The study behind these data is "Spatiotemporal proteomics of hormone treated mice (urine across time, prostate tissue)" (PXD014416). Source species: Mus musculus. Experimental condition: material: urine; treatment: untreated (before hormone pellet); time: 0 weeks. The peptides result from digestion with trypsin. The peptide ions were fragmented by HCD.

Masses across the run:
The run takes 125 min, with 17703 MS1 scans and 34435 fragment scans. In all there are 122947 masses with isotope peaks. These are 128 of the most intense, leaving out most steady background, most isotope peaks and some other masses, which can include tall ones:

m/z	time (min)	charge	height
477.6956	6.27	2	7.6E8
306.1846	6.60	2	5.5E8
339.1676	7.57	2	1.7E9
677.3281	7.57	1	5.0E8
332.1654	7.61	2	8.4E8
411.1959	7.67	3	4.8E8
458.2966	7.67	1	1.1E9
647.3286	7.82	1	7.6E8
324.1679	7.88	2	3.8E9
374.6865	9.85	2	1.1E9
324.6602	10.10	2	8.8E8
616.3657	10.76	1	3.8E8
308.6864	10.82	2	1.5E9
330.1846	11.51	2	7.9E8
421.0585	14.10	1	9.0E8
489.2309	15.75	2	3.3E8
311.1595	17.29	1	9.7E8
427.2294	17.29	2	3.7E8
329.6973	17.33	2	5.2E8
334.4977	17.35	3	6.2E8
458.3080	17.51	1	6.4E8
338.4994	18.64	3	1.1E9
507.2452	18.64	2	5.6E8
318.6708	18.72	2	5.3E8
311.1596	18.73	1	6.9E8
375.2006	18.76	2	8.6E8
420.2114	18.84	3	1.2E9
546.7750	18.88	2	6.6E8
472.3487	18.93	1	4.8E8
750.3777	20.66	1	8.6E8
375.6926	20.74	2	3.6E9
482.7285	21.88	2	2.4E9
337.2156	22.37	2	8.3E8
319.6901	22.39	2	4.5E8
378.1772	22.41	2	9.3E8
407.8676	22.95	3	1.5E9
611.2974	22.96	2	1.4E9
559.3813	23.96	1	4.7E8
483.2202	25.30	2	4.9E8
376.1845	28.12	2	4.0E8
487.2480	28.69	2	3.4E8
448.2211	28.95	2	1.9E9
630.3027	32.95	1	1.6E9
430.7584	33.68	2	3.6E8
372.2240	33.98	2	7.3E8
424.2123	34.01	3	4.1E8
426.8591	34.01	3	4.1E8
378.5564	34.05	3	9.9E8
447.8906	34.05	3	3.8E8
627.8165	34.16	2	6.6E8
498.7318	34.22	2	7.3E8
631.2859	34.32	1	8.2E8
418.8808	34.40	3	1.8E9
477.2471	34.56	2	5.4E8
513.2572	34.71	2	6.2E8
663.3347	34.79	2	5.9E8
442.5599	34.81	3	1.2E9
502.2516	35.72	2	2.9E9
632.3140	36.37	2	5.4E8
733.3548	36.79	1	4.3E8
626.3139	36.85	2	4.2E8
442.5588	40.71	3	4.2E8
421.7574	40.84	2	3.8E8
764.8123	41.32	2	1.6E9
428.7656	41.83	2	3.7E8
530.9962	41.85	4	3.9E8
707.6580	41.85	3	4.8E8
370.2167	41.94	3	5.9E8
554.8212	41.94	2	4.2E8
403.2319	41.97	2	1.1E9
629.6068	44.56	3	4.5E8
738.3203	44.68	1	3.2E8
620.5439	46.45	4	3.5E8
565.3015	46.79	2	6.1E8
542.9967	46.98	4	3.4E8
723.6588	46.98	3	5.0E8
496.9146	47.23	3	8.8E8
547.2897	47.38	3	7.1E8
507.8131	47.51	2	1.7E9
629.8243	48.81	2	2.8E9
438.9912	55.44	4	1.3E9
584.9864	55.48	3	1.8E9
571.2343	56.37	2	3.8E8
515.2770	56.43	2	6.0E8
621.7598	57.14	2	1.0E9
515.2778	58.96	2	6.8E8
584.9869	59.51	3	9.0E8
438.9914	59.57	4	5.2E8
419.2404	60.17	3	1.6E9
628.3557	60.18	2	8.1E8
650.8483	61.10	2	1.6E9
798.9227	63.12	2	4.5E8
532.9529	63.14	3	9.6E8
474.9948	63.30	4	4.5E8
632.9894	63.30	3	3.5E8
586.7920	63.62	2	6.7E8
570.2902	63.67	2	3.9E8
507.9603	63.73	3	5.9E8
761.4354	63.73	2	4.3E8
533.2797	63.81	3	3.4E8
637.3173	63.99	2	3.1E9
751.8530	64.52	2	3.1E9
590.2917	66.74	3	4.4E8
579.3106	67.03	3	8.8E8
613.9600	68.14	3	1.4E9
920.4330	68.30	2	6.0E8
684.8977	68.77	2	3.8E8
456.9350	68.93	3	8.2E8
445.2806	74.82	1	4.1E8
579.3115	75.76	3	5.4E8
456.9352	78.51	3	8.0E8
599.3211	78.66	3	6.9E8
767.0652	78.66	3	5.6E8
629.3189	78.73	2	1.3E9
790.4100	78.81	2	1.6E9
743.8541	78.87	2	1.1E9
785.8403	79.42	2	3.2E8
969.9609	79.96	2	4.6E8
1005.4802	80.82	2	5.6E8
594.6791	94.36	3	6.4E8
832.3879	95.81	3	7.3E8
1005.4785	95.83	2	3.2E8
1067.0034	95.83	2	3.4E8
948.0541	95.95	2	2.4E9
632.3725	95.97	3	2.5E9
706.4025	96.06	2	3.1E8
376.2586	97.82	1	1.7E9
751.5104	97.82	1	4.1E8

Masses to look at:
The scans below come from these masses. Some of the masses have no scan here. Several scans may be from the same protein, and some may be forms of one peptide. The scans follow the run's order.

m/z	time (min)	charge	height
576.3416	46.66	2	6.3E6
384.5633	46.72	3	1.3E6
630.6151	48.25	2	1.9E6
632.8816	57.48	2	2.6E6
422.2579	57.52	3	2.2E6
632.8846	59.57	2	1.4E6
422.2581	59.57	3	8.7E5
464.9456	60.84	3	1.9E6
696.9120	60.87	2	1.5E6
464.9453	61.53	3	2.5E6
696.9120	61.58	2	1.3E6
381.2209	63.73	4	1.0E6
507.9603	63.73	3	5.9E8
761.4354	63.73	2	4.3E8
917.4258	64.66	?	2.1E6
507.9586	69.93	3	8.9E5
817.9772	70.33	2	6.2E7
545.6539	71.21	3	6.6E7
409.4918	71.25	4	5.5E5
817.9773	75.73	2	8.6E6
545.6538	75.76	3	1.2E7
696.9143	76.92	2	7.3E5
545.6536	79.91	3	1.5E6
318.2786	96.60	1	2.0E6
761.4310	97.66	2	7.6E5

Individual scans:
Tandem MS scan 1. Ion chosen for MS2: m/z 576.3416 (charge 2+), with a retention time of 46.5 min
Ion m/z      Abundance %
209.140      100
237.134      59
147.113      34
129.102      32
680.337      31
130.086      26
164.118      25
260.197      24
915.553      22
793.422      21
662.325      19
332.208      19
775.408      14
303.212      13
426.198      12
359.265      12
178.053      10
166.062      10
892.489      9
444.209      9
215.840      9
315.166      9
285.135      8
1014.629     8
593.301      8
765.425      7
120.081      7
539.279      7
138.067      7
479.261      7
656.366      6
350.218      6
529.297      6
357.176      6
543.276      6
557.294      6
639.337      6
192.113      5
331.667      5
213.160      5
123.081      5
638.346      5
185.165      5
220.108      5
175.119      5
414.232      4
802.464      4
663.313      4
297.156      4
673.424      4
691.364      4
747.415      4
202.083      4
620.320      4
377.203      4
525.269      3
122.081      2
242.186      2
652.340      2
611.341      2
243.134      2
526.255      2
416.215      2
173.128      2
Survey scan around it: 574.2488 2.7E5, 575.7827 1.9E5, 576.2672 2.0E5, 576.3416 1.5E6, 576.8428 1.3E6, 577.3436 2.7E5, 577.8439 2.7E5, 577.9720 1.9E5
Peptide: HVLENSLVLK
ID confidence: near certain
Could also be: none
From: Major urinary protein 11 (Mup11, P04938) (or a close relative)
Peak annotations:
| m/z | ion |
|---|---|
| 129.10 | y1-H2O |
| 130.09 | y1-NH3 |
| 147.11 | y1 |
| 185.17 | internal-VL-CO |
| 202.08 | internal-NS |
| 209.14 | a2 |
| 213.16 | internal-VL |
| 237.13 | b2 |
| 242.19 | y2-H2O |
| 243.13 | internal-LE |
| 260.20 | y2 |
| 297.16 | b5^2 |
| 315.17 | internal-NSL |
| 331.67 | b6-H2O^2 |
| 332.21 | b3-H2O |
| 350.22 | b3 |
| 357.18 | internal-LEN |
| 359.27 | y3 |
| 414.23 | internal-NSLV |
| 444.21 | internal-LENS |
| 479.26 | b4 |
| 593.30 | b5 |
| 652.34 | a6 |
| 662.33 | b6-H2O |
| 663.31 | b6-NH3 |
| 673.42 | y6 |
| 680.34 | b6 |
| 765.43 | a7 |
| 775.41 | b7-H2O |
| 793.42 | b7 |
| 802.46 | y7 |
| 892.49 | b8 |
| 915.55 | y8 |
| 1014.63 | y9 |

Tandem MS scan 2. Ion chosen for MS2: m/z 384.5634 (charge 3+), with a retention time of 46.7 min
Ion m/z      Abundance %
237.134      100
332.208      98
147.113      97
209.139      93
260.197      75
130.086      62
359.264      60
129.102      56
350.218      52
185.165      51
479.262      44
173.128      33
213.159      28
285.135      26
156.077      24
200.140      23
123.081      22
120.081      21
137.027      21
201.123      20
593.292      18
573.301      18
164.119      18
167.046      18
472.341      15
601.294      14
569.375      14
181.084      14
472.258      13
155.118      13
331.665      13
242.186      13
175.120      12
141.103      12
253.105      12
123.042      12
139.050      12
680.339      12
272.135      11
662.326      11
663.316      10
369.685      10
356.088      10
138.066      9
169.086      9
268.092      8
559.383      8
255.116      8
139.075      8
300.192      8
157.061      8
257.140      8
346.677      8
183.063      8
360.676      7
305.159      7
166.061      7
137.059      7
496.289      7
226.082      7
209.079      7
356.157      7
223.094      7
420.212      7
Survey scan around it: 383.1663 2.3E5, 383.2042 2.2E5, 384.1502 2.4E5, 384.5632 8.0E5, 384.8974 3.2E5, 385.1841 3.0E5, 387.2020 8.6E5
Same neutral mass as scan 1, in a different charge state and at about the same time. The peaks in common include scan 1's b2, b3, b4, b6, y1, y2 and y3.
Peptide: HVLENSLVLK
ID confidence: near certain
Could also be: none
From: Major urinary protein 11 (Mup11, P04938) (or a close relative)
Peak annotations:
| m/z | ion |
|---|---|
| 129.10 | y1-H2O |
| 130.09 | y1-NH3 |
| 147.11 | y1 |
| 173.13 | internal-SL-CO |
| 185.17 | internal-VL-CO |
| 201.12 | internal-SL |
| 209.14 | a2 |
| 213.16 | internal-VL |
| 237.13 | b2 |
| 242.19 | y2-H2O |
| 260.20 | y2 |
| 300.19 | internal-SLV |
| 331.67 | b6-H2O^2 |
| 332.21 | b3-H2O |
| 350.22 | b3 |
| 359.26 | y3 |
| 479.26 | b4 |
| 559.38 | y5 |
| 662.33 | b6-H2O |
| 663.32 | b6-NH3 |
| 680.34 | b6 |

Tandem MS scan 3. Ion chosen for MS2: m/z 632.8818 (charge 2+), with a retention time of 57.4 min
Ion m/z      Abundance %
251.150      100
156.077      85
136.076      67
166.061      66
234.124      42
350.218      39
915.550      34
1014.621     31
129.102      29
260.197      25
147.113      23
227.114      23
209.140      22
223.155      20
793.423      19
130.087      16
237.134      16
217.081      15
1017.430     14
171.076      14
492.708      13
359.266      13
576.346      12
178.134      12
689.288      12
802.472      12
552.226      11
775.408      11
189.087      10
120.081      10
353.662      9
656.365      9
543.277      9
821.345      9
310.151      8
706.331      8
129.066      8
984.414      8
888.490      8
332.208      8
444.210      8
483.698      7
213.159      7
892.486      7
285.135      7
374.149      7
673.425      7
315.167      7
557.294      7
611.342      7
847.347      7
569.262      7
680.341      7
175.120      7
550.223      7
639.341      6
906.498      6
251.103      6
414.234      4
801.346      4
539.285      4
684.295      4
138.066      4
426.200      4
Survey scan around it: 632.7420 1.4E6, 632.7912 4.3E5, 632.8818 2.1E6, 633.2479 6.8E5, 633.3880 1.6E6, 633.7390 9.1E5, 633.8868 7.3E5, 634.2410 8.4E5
Against scan 1, this peptide measures about 113.08 Da heavier. Shared peaks include that scan's y1, y2, y3, y6, y7, y8 and y9. Shifted by that mass: that scan's b2 to 350.22 (b3 here), b6 to 793.42 (b7 here), b7 to 906.50 (b8 here).
Peptide: IHVLENSLVLK
ID confidence: near certain
Could also be: none
From: Major urinary protein 11 (Mup11, P04938) (or a close relative)
Peak annotations:
| m/z | ion |
|---|---|
| 129.10 | y1-H2O |
| 130.09 | y1-NH3 |
| 147.11 | y1 |
| 223.16 | a2 |
| 251.15 | b2 |
| 260.20 | y2 |
| 315.17 | internal-NSL |
| 332.21 | b3-H2O |
| 350.22 | b3 |
| 359.27 | y3 |
| 414.23 | internal-NSLV |
| 444.21 | internal-LENS |
| 576.35 | y10^2 |
| 673.43 | y6 |
| 775.41 | b7-H2O |
| 793.42 | b7 |
| 802.47 | y7 |
| 888.49 | b8-H2O |
| 906.50 | b8 |
| 915.55 | y8 |
| 1014.62 | y9 |

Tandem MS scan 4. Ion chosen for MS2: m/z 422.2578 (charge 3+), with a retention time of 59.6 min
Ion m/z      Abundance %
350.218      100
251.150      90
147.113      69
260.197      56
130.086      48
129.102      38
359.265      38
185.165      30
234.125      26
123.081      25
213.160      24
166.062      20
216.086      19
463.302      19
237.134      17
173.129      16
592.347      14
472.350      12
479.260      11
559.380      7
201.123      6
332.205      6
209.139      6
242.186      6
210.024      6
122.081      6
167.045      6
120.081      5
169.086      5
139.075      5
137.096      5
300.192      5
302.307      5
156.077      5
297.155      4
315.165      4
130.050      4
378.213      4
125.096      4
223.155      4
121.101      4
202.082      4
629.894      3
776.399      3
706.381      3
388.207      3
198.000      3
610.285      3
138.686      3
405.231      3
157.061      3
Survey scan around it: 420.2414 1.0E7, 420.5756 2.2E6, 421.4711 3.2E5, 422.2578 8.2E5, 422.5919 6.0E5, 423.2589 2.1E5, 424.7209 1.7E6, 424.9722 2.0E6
Same neutral mass as scan 3, at another charge, but 2 min later. Recurring here: scan 3's b2, b3, y1, y2 and y3.
Peptide: IHVLENSLVLK
ID confidence: near certain
Could also be: none
From: Major urinary protein 11 (Mup11, P04938) (or a close relative)
Peak annotations:
| m/z | ion |
|---|---|
| 129.10 | y1-H2O |
| 130.09 | y1-NH3 |
| 147.11 | y1 |
| 173.13 | internal-SL-CO |
| 185.17 | internal-VL-CO |
| 201.12 | internal-SL |
| 202.08 | internal-NS |
| 209.14 | internal-HV-CO |
| 213.16 | internal-VL |
| 223.16 | a2 |
| 237.13 | internal-HV |
| 242.19 | y2-H2O |
| 251.15 | b2 |
| 260.20 | y2 |
| 297.16 | internal-NSL-H2O |
| 300.19 | internal-SLV |
| 315.17 | internal-NSL |
| 332.21 | b3-H2O |
| 350.22 | b3 |
| 359.27 | y3 |
| 388.21 | b7-H2O^2 |
| 463.30 | b4 |
| 472.35 | y4 |
| 479.26 | internal-HVLE |
| 559.38 | y5 |
| 592.35 | b5 |
| 706.38 | b6 |
| 776.40 | b7-NH3 |

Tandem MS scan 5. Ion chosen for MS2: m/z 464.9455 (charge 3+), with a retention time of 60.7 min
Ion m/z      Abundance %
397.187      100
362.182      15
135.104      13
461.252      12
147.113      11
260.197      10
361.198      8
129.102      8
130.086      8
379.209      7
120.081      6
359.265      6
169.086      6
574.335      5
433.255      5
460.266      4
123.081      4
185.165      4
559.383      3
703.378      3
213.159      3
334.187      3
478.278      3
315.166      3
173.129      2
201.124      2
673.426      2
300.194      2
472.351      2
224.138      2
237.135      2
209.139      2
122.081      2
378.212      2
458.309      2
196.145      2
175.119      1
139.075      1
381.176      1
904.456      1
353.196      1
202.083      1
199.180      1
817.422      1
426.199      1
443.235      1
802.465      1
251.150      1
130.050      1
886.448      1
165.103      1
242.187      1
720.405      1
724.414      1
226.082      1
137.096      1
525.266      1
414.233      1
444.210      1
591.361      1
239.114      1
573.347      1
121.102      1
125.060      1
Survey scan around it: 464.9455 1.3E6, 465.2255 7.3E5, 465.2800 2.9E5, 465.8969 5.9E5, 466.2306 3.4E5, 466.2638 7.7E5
Relative to scan 4, this peptide measures about 128.06 Da heavier. The peaks in common include that scan's y1, y2, y3, y4 and y5. Shifted by that mass: scan 4's b2 to 379.21 (b3 here), b3 to 478.28 (b4 here), b4 to 591.36 (b5 here), b5 to 720.41 (b6 here).
Peptide: QIHVLENSLVLK
ID confidence: near certain
Could also be: none
From: Major urinary protein 11 (Mup11, P04938) (or a close relative)
Peak annotations:
| m/z | ion |
|---|---|
| 129.10 | y1-H2O |
| 130.09 | y1-NH3 |
| 147.11 | y1 |
| 224.14 | b2-H2O |
| 242.19 | y2-H2O |
| 260.20 | y2 |
| 300.19 | internal-SLV |
| 315.17 | internal-NSL |
| 359.27 | y3 |
| 361.20 | b3-H2O |
| 362.18 | b3-NH3 |
| 379.21 | b3 |
| 414.23 | internal-NSLV |
| 444.21 | internal-LENS |
| 460.27 | b4-H2O |
| 472.35 | y4 |
| 478.28 | b4 |
| 559.38 | y5 |
| 573.35 | b5-H2O |
| 574.34 | b5-NH3 |
| 591.36 | b5 |
| 673.43 | y6 |
| 703.38 | b6-NH3 |
| 720.41 | b6 |
| 802.47 | y7 |
| 817.42 | b7-NH3 |
| 904.46 | b8-NH3 |

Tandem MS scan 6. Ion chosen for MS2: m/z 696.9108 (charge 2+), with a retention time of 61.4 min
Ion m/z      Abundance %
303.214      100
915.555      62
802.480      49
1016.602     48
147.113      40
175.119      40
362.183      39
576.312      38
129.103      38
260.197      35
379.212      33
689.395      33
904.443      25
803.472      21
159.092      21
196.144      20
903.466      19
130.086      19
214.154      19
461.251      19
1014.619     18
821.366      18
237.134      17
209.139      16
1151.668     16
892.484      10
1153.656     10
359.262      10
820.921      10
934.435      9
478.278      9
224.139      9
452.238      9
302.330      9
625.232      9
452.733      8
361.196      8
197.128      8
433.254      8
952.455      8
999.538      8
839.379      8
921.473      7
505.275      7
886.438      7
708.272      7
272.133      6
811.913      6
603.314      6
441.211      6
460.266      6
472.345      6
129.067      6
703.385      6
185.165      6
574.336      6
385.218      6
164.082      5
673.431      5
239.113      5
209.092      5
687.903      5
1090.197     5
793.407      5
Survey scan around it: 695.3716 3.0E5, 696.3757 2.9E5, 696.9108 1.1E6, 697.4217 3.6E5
Same neutral mass as scan 5, in a different charge state. The peaks in common include that scan's b3, b4, y1, y2, y3, y4, y6 and y7.
Peptide: QIHVLENSLVLK
ID confidence: near certain
Could also be: none
From: Major urinary protein 11 (Mup11, P04938) (or a close relative)
Peak annotations:
| m/z | ion |
|---|---|
| 129.10 | y1-H2O |
| 130.09 | y1-NH3 |
| 147.11 | y1 |
| 209.14 | internal-HV-CO |
| 214.15 | a2 |
| 224.14 | b2-H2O |
| 237.13 | internal-HV |
| 260.20 | y2 |
| 359.26 | y3 |
| 361.20 | b3-H2O |
| 362.18 | b3-NH3 |
| 379.21 | b3 |
| 452.24 | b8-H2O^2 |
| 452.73 | b8-NH3^2 |
| 460.27 | b4-H2O |
| 461.25 | b8^2 |
| 472.35 | y4 |
| 478.28 | b4 |
| 574.34 | b5-NH3 |
| 673.43 | y6 |
| 687.90 | parent-H2O^2 |
| 703.39 | b6-NH3 |
| 802.48 | y7 |
| 903.47 | b8-H2O |
| 904.44 | b8-NH3 |
| 915.56 | y8 |
| 921.47 | b8 |
| 1014.62 | y9 |
| 1151.67 | y10 |

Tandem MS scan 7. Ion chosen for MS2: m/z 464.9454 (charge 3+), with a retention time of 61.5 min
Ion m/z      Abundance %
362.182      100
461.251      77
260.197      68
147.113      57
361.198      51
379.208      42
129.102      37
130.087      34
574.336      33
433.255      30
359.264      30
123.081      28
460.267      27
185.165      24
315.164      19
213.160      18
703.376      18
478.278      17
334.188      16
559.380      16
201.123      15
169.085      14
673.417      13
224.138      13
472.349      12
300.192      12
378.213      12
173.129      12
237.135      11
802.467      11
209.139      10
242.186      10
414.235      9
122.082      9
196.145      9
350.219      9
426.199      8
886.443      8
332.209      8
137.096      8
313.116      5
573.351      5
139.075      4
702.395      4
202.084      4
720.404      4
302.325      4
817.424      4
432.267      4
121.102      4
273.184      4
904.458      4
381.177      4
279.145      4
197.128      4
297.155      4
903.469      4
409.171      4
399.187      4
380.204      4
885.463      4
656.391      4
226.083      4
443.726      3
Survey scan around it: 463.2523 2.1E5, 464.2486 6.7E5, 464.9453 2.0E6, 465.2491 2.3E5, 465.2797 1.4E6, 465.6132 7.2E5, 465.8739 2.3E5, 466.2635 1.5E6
Same precursor as scan 5. Recurring here: scan 5's b6, y1, y2, y3, y4, y5, y6 and y7.
Peptide: QIHVLENSLVLK
ID confidence: near certain
Could also be: none
From: Major urinary protein 11 (Mup11, P04938) (or a close relative)
Peak annotations:
| m/z | ion |
|---|---|
| 129.10 | y1-H2O |
| 130.09 | y1-NH3 |
| 147.11 | y1 |
| 173.13 | internal-SL-CO |
| 185.17 | internal-VL-CO |
| 201.12 | internal-SL |
| 202.08 | internal-NS |
| 209.14 | internal-HV-CO |
| 213.16 | internal-VL |
| 224.14 | b2-H2O |
| 237.14 | internal-HV |
| 242.19 | y2-H2O |
| 260.20 | y2 |
| 297.16 | internal-NSL-H2O |
| 300.19 | internal-SLV |
| 315.16 | internal-NSL |
| 350.22 | internal-IHV |
| 359.26 | y3 |
| 361.20 | b3-H2O |
| 362.18 | b3-NH3 |
| 379.21 | b3 |
| 414.24 | internal-NSLV |
| 460.27 | b4-H2O |
| 472.35 | y4 |
| 478.28 | b4 |
| 559.38 | y5 |
| 573.35 | b5-H2O |
| 574.34 | b5-NH3 |
| 656.39 | y6-NH3 |
| 673.42 | y6 |
| 702.40 | b6-H2O |
| 703.38 | b6-NH3 |
| 720.40 | b6 |
| 802.47 | y7 |
| 817.42 | b7-NH3 |
| 903.47 | b8-H2O |
| 904.46 | b8-NH3 |

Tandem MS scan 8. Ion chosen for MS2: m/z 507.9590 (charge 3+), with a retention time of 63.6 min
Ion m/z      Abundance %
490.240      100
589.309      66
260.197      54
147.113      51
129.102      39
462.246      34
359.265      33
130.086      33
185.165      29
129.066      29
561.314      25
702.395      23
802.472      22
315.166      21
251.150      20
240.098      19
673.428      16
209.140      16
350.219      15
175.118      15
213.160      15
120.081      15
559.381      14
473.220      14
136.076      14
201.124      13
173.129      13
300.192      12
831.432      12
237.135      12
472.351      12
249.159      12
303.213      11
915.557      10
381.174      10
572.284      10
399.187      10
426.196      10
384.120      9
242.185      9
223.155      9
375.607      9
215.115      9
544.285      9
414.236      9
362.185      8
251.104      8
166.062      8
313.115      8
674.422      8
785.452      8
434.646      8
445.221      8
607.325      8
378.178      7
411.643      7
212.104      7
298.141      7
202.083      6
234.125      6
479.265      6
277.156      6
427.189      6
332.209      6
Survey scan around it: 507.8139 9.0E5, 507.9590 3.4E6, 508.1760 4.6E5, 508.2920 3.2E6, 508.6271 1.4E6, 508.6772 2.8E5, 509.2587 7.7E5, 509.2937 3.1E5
Against scan 5, the neutral mass is about 129.04 Da heavier. Recurring here: that scan's y1, y2, y3, y4, y5, y6 and y7. Moved by the same mass: that scan's b4 to 607.33 (b5 here).
Peptide: EQIHVLENSLVLK
ID confidence: near certain
Could also be: none
From: Major urinary protein 11 (Mup11, P04938) (or a close relative)
Peak annotations:
| m/z | ion |
|---|---|
| 129.10 | y1-H2O |
| 130.09 | y1-NH3 |
| 147.11 | y1 |
| 173.13 | internal-SL-CO |
| 185.17 | internal-VL-CO |
| 201.12 | internal-SL |
| 202.08 | internal-NS |
| 209.14 | internal-HV-CO |
| 213.16 | internal-VL |
| 223.16 | internal-IH-CO |
| 237.14 | internal-HV |
| 240.10 | b2-H2O |
| 242.19 | y2-H2O |
| 251.15 | internal-IH |
| 260.20 | y2 |
| 300.19 | internal-SLV |
| 315.17 | internal-NSL |
| 350.22 | internal-IHV |
| 359.27 | y3 |
| 414.24 | internal-NSLV |
| 472.35 | y4 |
| 479.27 | internal-HVLE |
| 490.24 | b4-H2O |
| 559.38 | y5 |
| 589.31 | b5-H2O |
| 607.33 | b5 |
| 673.43 | y6 |
| 702.40 | b6-H2O |
| 785.45 | y7-NH3 |
| 802.47 | y7 |
| 831.43 | b7-H2O |
| 915.56 | y8 |

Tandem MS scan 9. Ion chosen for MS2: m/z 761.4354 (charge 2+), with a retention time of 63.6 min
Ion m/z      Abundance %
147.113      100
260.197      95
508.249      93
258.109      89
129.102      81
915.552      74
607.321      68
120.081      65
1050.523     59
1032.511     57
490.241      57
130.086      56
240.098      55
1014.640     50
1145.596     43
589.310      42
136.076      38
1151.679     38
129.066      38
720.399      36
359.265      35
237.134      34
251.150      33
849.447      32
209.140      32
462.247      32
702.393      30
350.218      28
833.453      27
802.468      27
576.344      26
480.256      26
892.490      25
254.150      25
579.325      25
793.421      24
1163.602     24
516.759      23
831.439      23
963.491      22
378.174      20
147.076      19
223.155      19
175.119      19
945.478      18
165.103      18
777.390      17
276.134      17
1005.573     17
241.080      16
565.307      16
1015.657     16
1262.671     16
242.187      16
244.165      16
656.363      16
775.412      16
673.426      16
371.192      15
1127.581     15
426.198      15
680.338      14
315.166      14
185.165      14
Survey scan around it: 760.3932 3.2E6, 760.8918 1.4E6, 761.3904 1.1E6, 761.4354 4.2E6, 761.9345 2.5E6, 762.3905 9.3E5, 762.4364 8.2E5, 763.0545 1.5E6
The same neutral mass as scan 8, in a different charge state and at about the same time. The peaks in common include that scan's b5, y1, y2, y3, y6, y7 and y8.
Peptide: EQIHVLENSLVLK
ID confidence: near certain
Could also be: none
From: Major urinary protein 11 (Mup11, P04938) (or a close relative)
Peak annotations:
| m/z | ion |
|---|---|
| 129.10 | y1-H2O |
| 130.09 | y1-NH3 |
| 147.11 | y1 |
| 209.14 | internal-HV-CO |
| 223.16 | internal-IH-CO |
| 237.13 | internal-HV |
| 240.10 | b2-H2O |
| 241.08 | b2-NH3 |
| 242.19 | y2-H2O |
| 251.15 | internal-IH |
| 258.11 | b2 |
| 260.20 | y2 |
| 315.17 | internal-NSL |
| 350.22 | internal-IHV |
| 359.27 | y3 |
| 371.19 | b3 |
| 480.26 | a4 |
| 490.24 | b4-H2O |
| 508.25 | b4 |
| 516.76 | b9-H2O^2 |
| 576.34 | y10^2 |
| 579.33 | a5 |
| 589.31 | b5-H2O |
| 607.32 | b5 |
| 673.43 | y6 |
| 702.39 | b6-H2O |
| 720.40 | b6 |
| 802.47 | y7 |
| 831.44 | b7-H2O |
| 849.45 | b7 |
| 915.55 | y8 |
| 945.48 | b8-H2O |
| 963.49 | b8 |
| 1032.51 | b9-H2O |
| 1050.52 | b9 |
| 1145.60 | b10-H2O |
| 1151.68 | y10 |
| 1163.60 | b10 |
| 1262.67 | b11 |

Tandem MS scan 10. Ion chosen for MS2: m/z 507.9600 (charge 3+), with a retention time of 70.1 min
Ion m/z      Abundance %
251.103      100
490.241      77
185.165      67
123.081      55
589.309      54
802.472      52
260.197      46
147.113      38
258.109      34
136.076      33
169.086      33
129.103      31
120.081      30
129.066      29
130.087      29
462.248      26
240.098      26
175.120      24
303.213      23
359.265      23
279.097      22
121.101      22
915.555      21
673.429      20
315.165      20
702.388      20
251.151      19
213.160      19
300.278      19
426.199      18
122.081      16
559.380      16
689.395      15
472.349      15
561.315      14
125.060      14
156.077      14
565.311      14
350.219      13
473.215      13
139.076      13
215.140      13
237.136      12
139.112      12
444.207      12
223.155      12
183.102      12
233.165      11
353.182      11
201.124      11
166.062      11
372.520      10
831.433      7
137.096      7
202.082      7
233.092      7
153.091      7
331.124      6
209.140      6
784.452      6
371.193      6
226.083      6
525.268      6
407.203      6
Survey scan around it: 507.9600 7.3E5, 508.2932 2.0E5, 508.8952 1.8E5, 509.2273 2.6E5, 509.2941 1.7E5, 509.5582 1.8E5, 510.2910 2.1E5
The same neutral mass as scan 9, in a different charge state, but 7 min later. Recurring here: that scan's b2, b3, y1, y2, y3, y6, y7 and y8.
Peptide: EQIHVLENSLVLK
ID confidence: near certain
Could also be: none
From: Major urinary protein 11 (Mup11, P04938) (or a close relative)
Peak annotations:
| m/z | ion |
|---|---|
| 129.10 | y1-H2O |
| 130.09 | y1-NH3 |
| 147.11 | y1 |
| 240.10 | b2-H2O |
| 258.11 | b2 |
| 260.20 | y2 |
| 315.17 | internal-NSL |
| 331.12 | internal-ENS |
| 350.22 | internal-IHV |
| 353.18 | b3-H2O |
| 359.27 | y3 |
| 371.19 | b3 |
| 444.21 | internal-LENS |
| 472.35 | y4 |
| 490.24 | b4-H2O |
| 559.38 | y5 |
| 589.31 | b5-H2O |
| 673.43 | y6 |
| 702.39 | b6-H2O |
| 784.45 | y7-H2O |
| 802.47 | y7 |
| 831.43 | b7-H2O |
| 915.56 | y8 |

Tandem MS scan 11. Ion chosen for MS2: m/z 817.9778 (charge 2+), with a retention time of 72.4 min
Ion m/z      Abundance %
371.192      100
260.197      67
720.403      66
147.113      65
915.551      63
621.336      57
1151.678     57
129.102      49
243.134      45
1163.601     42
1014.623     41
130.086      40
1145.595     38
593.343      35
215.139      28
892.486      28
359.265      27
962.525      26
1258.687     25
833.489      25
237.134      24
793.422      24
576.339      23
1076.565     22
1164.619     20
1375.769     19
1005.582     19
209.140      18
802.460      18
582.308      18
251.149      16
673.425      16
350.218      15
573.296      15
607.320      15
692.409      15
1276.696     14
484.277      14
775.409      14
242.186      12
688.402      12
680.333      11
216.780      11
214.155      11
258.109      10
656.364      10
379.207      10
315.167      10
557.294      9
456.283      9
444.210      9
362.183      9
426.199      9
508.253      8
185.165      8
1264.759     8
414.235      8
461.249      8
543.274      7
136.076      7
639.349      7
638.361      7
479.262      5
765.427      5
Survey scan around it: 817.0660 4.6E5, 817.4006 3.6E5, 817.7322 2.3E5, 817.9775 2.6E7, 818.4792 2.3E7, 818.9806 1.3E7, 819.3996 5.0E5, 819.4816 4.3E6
Against scan 10, this peptide measures about 113.08 Da heavier. Shared peaks include that scan's y1, y2, y3, y6, y7 and y8. Moved by the same mass: scan 10's b2 to 371.19 (b3 here), b3 to 484.28 (b4 here).
Peptide: LEQIHVLENSLVLK
ID confidence: near certain
Could also be: none
From: Major urinary protein 11 (Mup11, P04938) (or a close relative)
Peak annotations:
| m/z | ion |
|---|---|
| 129.10 | y1-H2O |
| 130.09 | y1-NH3 |
| 147.11 | y1 |
| 209.14 | internal-HV-CO |
| 215.14 | a2 |
| 237.13 | internal-HV |
| 242.19 | y2-H2O |
| 243.13 | b2 |
| 251.15 | internal-IH |
| 258.11 | internal-EQ |
| 260.20 | y2 |
| 315.17 | internal-NSL |
| 350.22 | internal-IHV |
| 359.27 | y3 |
| 371.19 | b3 |
| 379.21 | internal-QIH |
| 414.24 | internal-NSLV |
| 444.21 | internal-LENS |
| 456.28 | a4 |
| 479.26 | internal-HVLE |
| 484.28 | b4 |
| 508.25 | internal-EQIH |
| 573.30 | b10-H2O^2 |
| 576.34 | y10^2 |
| 582.31 | b10^2 |
| 593.34 | a5 |
| 621.34 | b5 |
| 673.43 | y6 |
| 688.40 | y12-NH3^2 |
| 692.41 | a6 |
| 720.40 | b6 |
| 802.46 | y7 |
| 833.49 | b7 |
| 915.55 | y8 |
| 962.53 | b8 |
| 1014.62 | y9 |
| 1076.57 | b9 |
| 1145.60 | b10-H2O |
| 1151.68 | y10 |
| 1163.60 | b10 |
| 1258.69 | b11-H2O |
| 1264.76 | y11 |
| 1276.70 | b11 |
| 1375.77 | b12 |

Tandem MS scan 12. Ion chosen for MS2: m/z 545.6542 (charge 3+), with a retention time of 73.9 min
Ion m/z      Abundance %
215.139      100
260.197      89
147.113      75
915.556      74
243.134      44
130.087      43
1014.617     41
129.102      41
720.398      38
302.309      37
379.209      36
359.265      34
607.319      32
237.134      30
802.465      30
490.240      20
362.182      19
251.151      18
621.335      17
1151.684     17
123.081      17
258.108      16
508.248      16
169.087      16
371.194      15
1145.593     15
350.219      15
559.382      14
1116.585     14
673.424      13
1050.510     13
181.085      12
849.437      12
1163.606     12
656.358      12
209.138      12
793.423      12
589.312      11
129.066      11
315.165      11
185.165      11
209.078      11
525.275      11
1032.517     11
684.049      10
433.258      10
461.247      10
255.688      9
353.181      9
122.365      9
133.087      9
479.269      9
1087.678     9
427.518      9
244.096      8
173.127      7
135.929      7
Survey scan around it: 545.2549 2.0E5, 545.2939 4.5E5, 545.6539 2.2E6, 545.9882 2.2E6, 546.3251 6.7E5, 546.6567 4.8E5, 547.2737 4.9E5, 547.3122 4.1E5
The same neutral mass as scan 11, in a different charge state. Shared peaks include scan 11's y1, y2, y3, y6, y7, y8, y9 and y10.
Peptide: LEQIHVLENSLVLK
ID confidence: near certain
Could also be: none
From: Major urinary protein 11 (Mup11, P04938) (or a close relative)
Peak annotations:
| m/z | ion |
|---|---|
| 129.10 | y1-H2O |
| 130.09 | y1-NH3 |
| 147.11 | y1 |
| 209.14 | internal-HV-CO |
| 215.14 | a2 |
| 237.13 | internal-HV |
| 243.13 | b2 |
| 251.15 | internal-IH |
| 258.11 | internal-EQ |
| 260.20 | y2 |
| 315.17 | internal-NSL |
| 350.22 | internal-IHV |
| 353.18 | b3-H2O |
| 359.27 | y3 |
| 371.19 | b3 |
| 379.21 | internal-QIH |
| 508.25 | internal-EQIH |
| 559.38 | y5 |
| 621.34 | b5 |
| 673.42 | y6 |
| 720.40 | b6 |
| 802.47 | y7 |
| 915.56 | y8 |
| 1014.62 | y9 |
| 1145.59 | b10-H2O |
| 1151.68 | y10 |
| 1163.61 | b10 |

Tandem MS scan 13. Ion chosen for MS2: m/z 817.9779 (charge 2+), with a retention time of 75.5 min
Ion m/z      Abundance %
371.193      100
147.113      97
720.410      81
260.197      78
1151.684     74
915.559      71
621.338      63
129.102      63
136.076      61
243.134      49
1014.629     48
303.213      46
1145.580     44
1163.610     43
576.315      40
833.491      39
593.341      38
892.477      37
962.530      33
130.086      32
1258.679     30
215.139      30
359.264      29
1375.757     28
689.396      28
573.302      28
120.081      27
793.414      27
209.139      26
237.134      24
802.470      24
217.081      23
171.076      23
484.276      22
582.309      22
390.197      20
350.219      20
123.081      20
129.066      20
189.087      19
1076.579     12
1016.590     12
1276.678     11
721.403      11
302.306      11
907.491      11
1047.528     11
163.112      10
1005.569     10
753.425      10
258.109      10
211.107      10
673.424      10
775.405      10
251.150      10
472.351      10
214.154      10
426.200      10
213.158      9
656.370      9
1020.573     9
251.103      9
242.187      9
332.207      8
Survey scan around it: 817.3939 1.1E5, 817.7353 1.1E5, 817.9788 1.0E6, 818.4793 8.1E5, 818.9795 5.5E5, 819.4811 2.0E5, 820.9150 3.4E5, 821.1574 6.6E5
The same precursor as scan 11, but 3 min later. Shared peaks include scan 11's y1, y2, y3, y6, y7, y8, y9 and y10.
Peptide: LEQIHVLENSLVLK
ID confidence: near certain
Could also be: none
From: Major urinary protein 11 (Mup11, P04938) (or a close relative)
Peak annotations:
| m/z | ion |
|---|---|
| 129.10 | y1-H2O |
| 130.09 | y1-NH3 |
| 147.11 | y1 |
| 209.14 | internal-HV-CO |
| 213.16 | internal-VL |
| 215.14 | a2 |
| 237.13 | internal-HV |
| 242.19 | y2-H2O |
| 243.13 | b2 |
| 251.15 | internal-IH |
| 258.11 | internal-EQ |
| 260.20 | y2 |
| 350.22 | internal-IHV |
| 359.26 | y3 |
| 371.19 | b3 |
| 472.35 | y4 |
| 484.28 | b4 |
| 573.30 | b10-H2O^2 |
| 582.31 | b10^2 |
| 593.34 | a5 |
| 621.34 | b5 |
| 673.42 | y6 |
| 720.41 | b6 |
| 802.47 | y7 |
| 833.49 | b7 |
| 915.56 | y8 |
| 962.53 | b8 |
| 1014.63 | y9 |
| 1076.58 | b9 |
| 1145.58 | b10-H2O |
| 1151.68 | y10 |
| 1163.61 | b10 |
| 1258.68 | b11-H2O |
| 1276.68 | b11 |
| 1375.76 | b12 |

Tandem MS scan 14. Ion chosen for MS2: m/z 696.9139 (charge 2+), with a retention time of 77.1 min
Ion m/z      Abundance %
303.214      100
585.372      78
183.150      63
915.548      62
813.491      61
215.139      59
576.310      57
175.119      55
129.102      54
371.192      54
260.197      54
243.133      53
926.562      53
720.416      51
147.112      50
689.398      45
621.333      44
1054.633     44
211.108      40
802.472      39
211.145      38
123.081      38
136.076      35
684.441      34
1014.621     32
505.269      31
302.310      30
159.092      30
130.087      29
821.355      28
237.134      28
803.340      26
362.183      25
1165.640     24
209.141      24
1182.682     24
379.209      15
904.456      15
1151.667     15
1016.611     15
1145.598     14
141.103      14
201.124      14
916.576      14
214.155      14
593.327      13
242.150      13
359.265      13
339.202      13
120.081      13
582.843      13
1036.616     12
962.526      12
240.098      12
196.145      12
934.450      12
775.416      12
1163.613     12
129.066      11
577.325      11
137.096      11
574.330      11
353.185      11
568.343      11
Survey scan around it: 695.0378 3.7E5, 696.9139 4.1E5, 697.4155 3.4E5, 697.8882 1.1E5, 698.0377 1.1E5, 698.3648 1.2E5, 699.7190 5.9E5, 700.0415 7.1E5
The same neutral mass as scan 7, in a different charge state, but 16 min later. Shared peaks include scan 7's b3, b6, y1, y2, y3 and y7.
Peptide: QIHVLENSLVLK
ID confidence: near certain
Could also be: none
From: Major urinary protein 11 (Mup11, P04938) (or a close relative)
Peak annotations:
| m/z | ion |
|---|---|
| 129.10 | y1-H2O |
| 130.09 | y1-NH3 |
| 147.11 | y1 |
| 214.16 | a2 |
| 242.15 | b2 |
| 260.20 | y2 |
| 359.27 | y3 |
| 362.18 | b3-NH3 |
| 379.21 | b3 |
| 574.33 | b5-NH3 |
| 720.42 | b6 |
| 802.47 | y7 |
| 904.46 | b8-NH3 |
| 915.55 | y8 |
| 1014.62 | y9 |
| 1151.67 | y10 |
Probably co-isolated: PLQQLEVPLISR (2+), giving y1 175.12, b2 211.15, b3 339.20, y5 585.37, y6 684.44, y8 926.56, y9 1054.63, y10 1182.68

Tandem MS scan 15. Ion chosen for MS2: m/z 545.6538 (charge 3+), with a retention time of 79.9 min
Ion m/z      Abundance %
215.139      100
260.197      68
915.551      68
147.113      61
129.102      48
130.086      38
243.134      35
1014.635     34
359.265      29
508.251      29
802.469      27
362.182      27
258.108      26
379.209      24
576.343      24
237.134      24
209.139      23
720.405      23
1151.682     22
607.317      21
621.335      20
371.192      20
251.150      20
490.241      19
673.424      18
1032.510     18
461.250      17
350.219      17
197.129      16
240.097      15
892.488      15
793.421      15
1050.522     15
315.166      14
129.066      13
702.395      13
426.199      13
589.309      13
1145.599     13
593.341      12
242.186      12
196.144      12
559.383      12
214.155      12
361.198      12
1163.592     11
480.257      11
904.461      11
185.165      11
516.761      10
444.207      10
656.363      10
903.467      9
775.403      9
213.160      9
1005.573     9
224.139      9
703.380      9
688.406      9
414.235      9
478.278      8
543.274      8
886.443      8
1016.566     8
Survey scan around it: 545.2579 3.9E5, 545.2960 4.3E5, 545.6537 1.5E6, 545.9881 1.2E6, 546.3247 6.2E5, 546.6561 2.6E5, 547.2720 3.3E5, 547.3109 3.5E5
The same precursor as scan 12, but 6 min later. Recurring here: scan 12's y1, y2, y3, y5, y6, y7, y8 and y10.
Peptide: LEQIHVLENSLVLK
ID confidence: near certain
Could also be: none
From: Major urinary protein 11 (Mup11, P04938) (or a close relative)
Peak annotations:
| m/z | ion |
|---|---|
| 129.10 | y1-H2O |
| 130.09 | y1-NH3 |
| 147.11 | y1 |
| 185.17 | internal-VL-CO |
| 209.14 | internal-HV-CO |
| 213.16 | internal-VL |
| 215.14 | a2 |
| 237.13 | internal-HV |
| 240.10 | internal-EQ-H2O |
| 242.19 | y2-H2O |
| 243.13 | b2 |
| 251.15 | internal-IH |
| 258.11 | internal-EQ |
| 260.20 | y2 |
| 315.17 | internal-NSL |
| 350.22 | internal-IHV |
| 359.27 | y3 |
| 371.19 | b3 |
| 379.21 | internal-QIH |
| 414.24 | internal-NSLV |
| 444.21 | internal-LENS |
| 478.28 | internal-QIHV |
| 508.25 | internal-EQIH |
| 559.38 | y5 |
| 576.34 | y10^2 |
| 593.34 | a5 |
| 621.34 | b5 |
| 673.42 | y6 |
| 688.41 | y12-NH3^2 |
| 702.40 | b6-H2O |
| 703.38 | b6-NH3 |
| 720.41 | b6 |
| 802.47 | y7 |
| 915.55 | y8 |
| 1145.60 | b10-H2O |
| 1151.68 | y10 |

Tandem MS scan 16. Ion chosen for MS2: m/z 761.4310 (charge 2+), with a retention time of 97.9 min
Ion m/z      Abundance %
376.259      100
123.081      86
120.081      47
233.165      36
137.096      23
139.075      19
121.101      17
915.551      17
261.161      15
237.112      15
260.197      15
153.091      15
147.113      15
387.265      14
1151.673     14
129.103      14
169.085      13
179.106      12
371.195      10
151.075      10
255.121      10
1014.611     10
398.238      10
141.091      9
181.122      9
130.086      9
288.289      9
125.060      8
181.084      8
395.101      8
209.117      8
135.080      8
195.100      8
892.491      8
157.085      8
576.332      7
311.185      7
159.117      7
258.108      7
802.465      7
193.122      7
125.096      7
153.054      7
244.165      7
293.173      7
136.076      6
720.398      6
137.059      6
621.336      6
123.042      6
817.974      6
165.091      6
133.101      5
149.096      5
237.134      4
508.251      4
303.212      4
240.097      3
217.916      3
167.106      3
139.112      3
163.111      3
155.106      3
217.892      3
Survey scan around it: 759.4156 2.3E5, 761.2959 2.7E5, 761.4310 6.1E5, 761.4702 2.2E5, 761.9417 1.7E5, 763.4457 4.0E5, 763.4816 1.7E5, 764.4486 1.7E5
Same neutral mass as scan 8, at another charge, but 34 min later. Shared peaks include that scan's y1, y2, y7 and y8.
Peptide: EQIHVLENSLVLK
ID confidence: near certain
Could also be: none
From: Major urinary protein 11 (Mup11, P04938) (or a close relative)
Peak annotations:
| m/z | ion |
|---|---|
| 129.10 | y1-H2O |
| 130.09 | y1-NH3 |
| 147.11 | y1 |
| 240.10 | b2-H2O |
| 258.11 | b2 |
| 260.20 | y2 |
| 371.20 | b3 |
| 508.25 | b4 |
| 720.40 | b6 |
| 802.47 | y7 |
| 915.55 | y8 |
| 1014.61 | y9 |
| 1151.67 | y10 |

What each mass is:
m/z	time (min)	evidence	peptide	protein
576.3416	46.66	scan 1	HVLENSLVLK	Mup11 (or a close relative)
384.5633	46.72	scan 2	HVLENSLVLK	Mup11 (or a close relative)
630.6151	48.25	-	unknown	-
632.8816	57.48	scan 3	IHVLENSLVLK	Mup11 (or a close relative)
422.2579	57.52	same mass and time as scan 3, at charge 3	IHVLENSLVLK	Mup11 (or a close relative)
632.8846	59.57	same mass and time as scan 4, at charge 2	IHVLENSLVLK	Mup11 (or a close relative)
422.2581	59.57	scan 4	IHVLENSLVLK	Mup11 (or a close relative)
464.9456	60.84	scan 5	QIHVLENSLVLK	Mup11 (or a close relative)
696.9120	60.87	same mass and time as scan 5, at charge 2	QIHVLENSLVLK	Mup11 (or a close relative)
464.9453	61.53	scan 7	QIHVLENSLVLK	Mup11 (or a close relative)
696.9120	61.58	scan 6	QIHVLENSLVLK	Mup11 (or a close relative)
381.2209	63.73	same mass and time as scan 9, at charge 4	EQIHVLENSLVLK	Mup11 (or a close relative)
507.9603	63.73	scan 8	EQIHVLENSLVLK	Mup11 (or a close relative)
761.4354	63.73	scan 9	EQIHVLENSLVLK	Mup11 (or a close relative)
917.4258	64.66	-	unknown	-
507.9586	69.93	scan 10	EQIHVLENSLVLK	Mup11 (or a close relative)
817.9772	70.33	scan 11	LEQIHVLENSLVLK	Mup11 (or a close relative)
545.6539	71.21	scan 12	LEQIHVLENSLVLK	Mup11 (or a close relative)
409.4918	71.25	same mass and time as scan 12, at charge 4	LEQIHVLENSLVLK	Mup11 (or a close relative)
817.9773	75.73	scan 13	LEQIHVLENSLVLK	Mup11 (or a close relative)
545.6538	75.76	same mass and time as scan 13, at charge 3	LEQIHVLENSLVLK	Mup11 (or a close relative)
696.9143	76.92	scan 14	QIHVLENSLVLK	Mup11 (or a close relative)
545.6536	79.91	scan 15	LEQIHVLENSLVLK	Mup11 (or a close relative)
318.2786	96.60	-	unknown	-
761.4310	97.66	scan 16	EQIHVLENSLVLK	Mup11 (or a close relative)

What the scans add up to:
- Scans 1, 2, 3, 4, 5, 6, 7, 8, 9, 10, 11, 12, 13, 14, 15 and 16: 5 peptides of Major urinary protein 11 (Mup11, P04938). These scans cover residues 61-74 of its 181 residues. Each could also come from a close relative.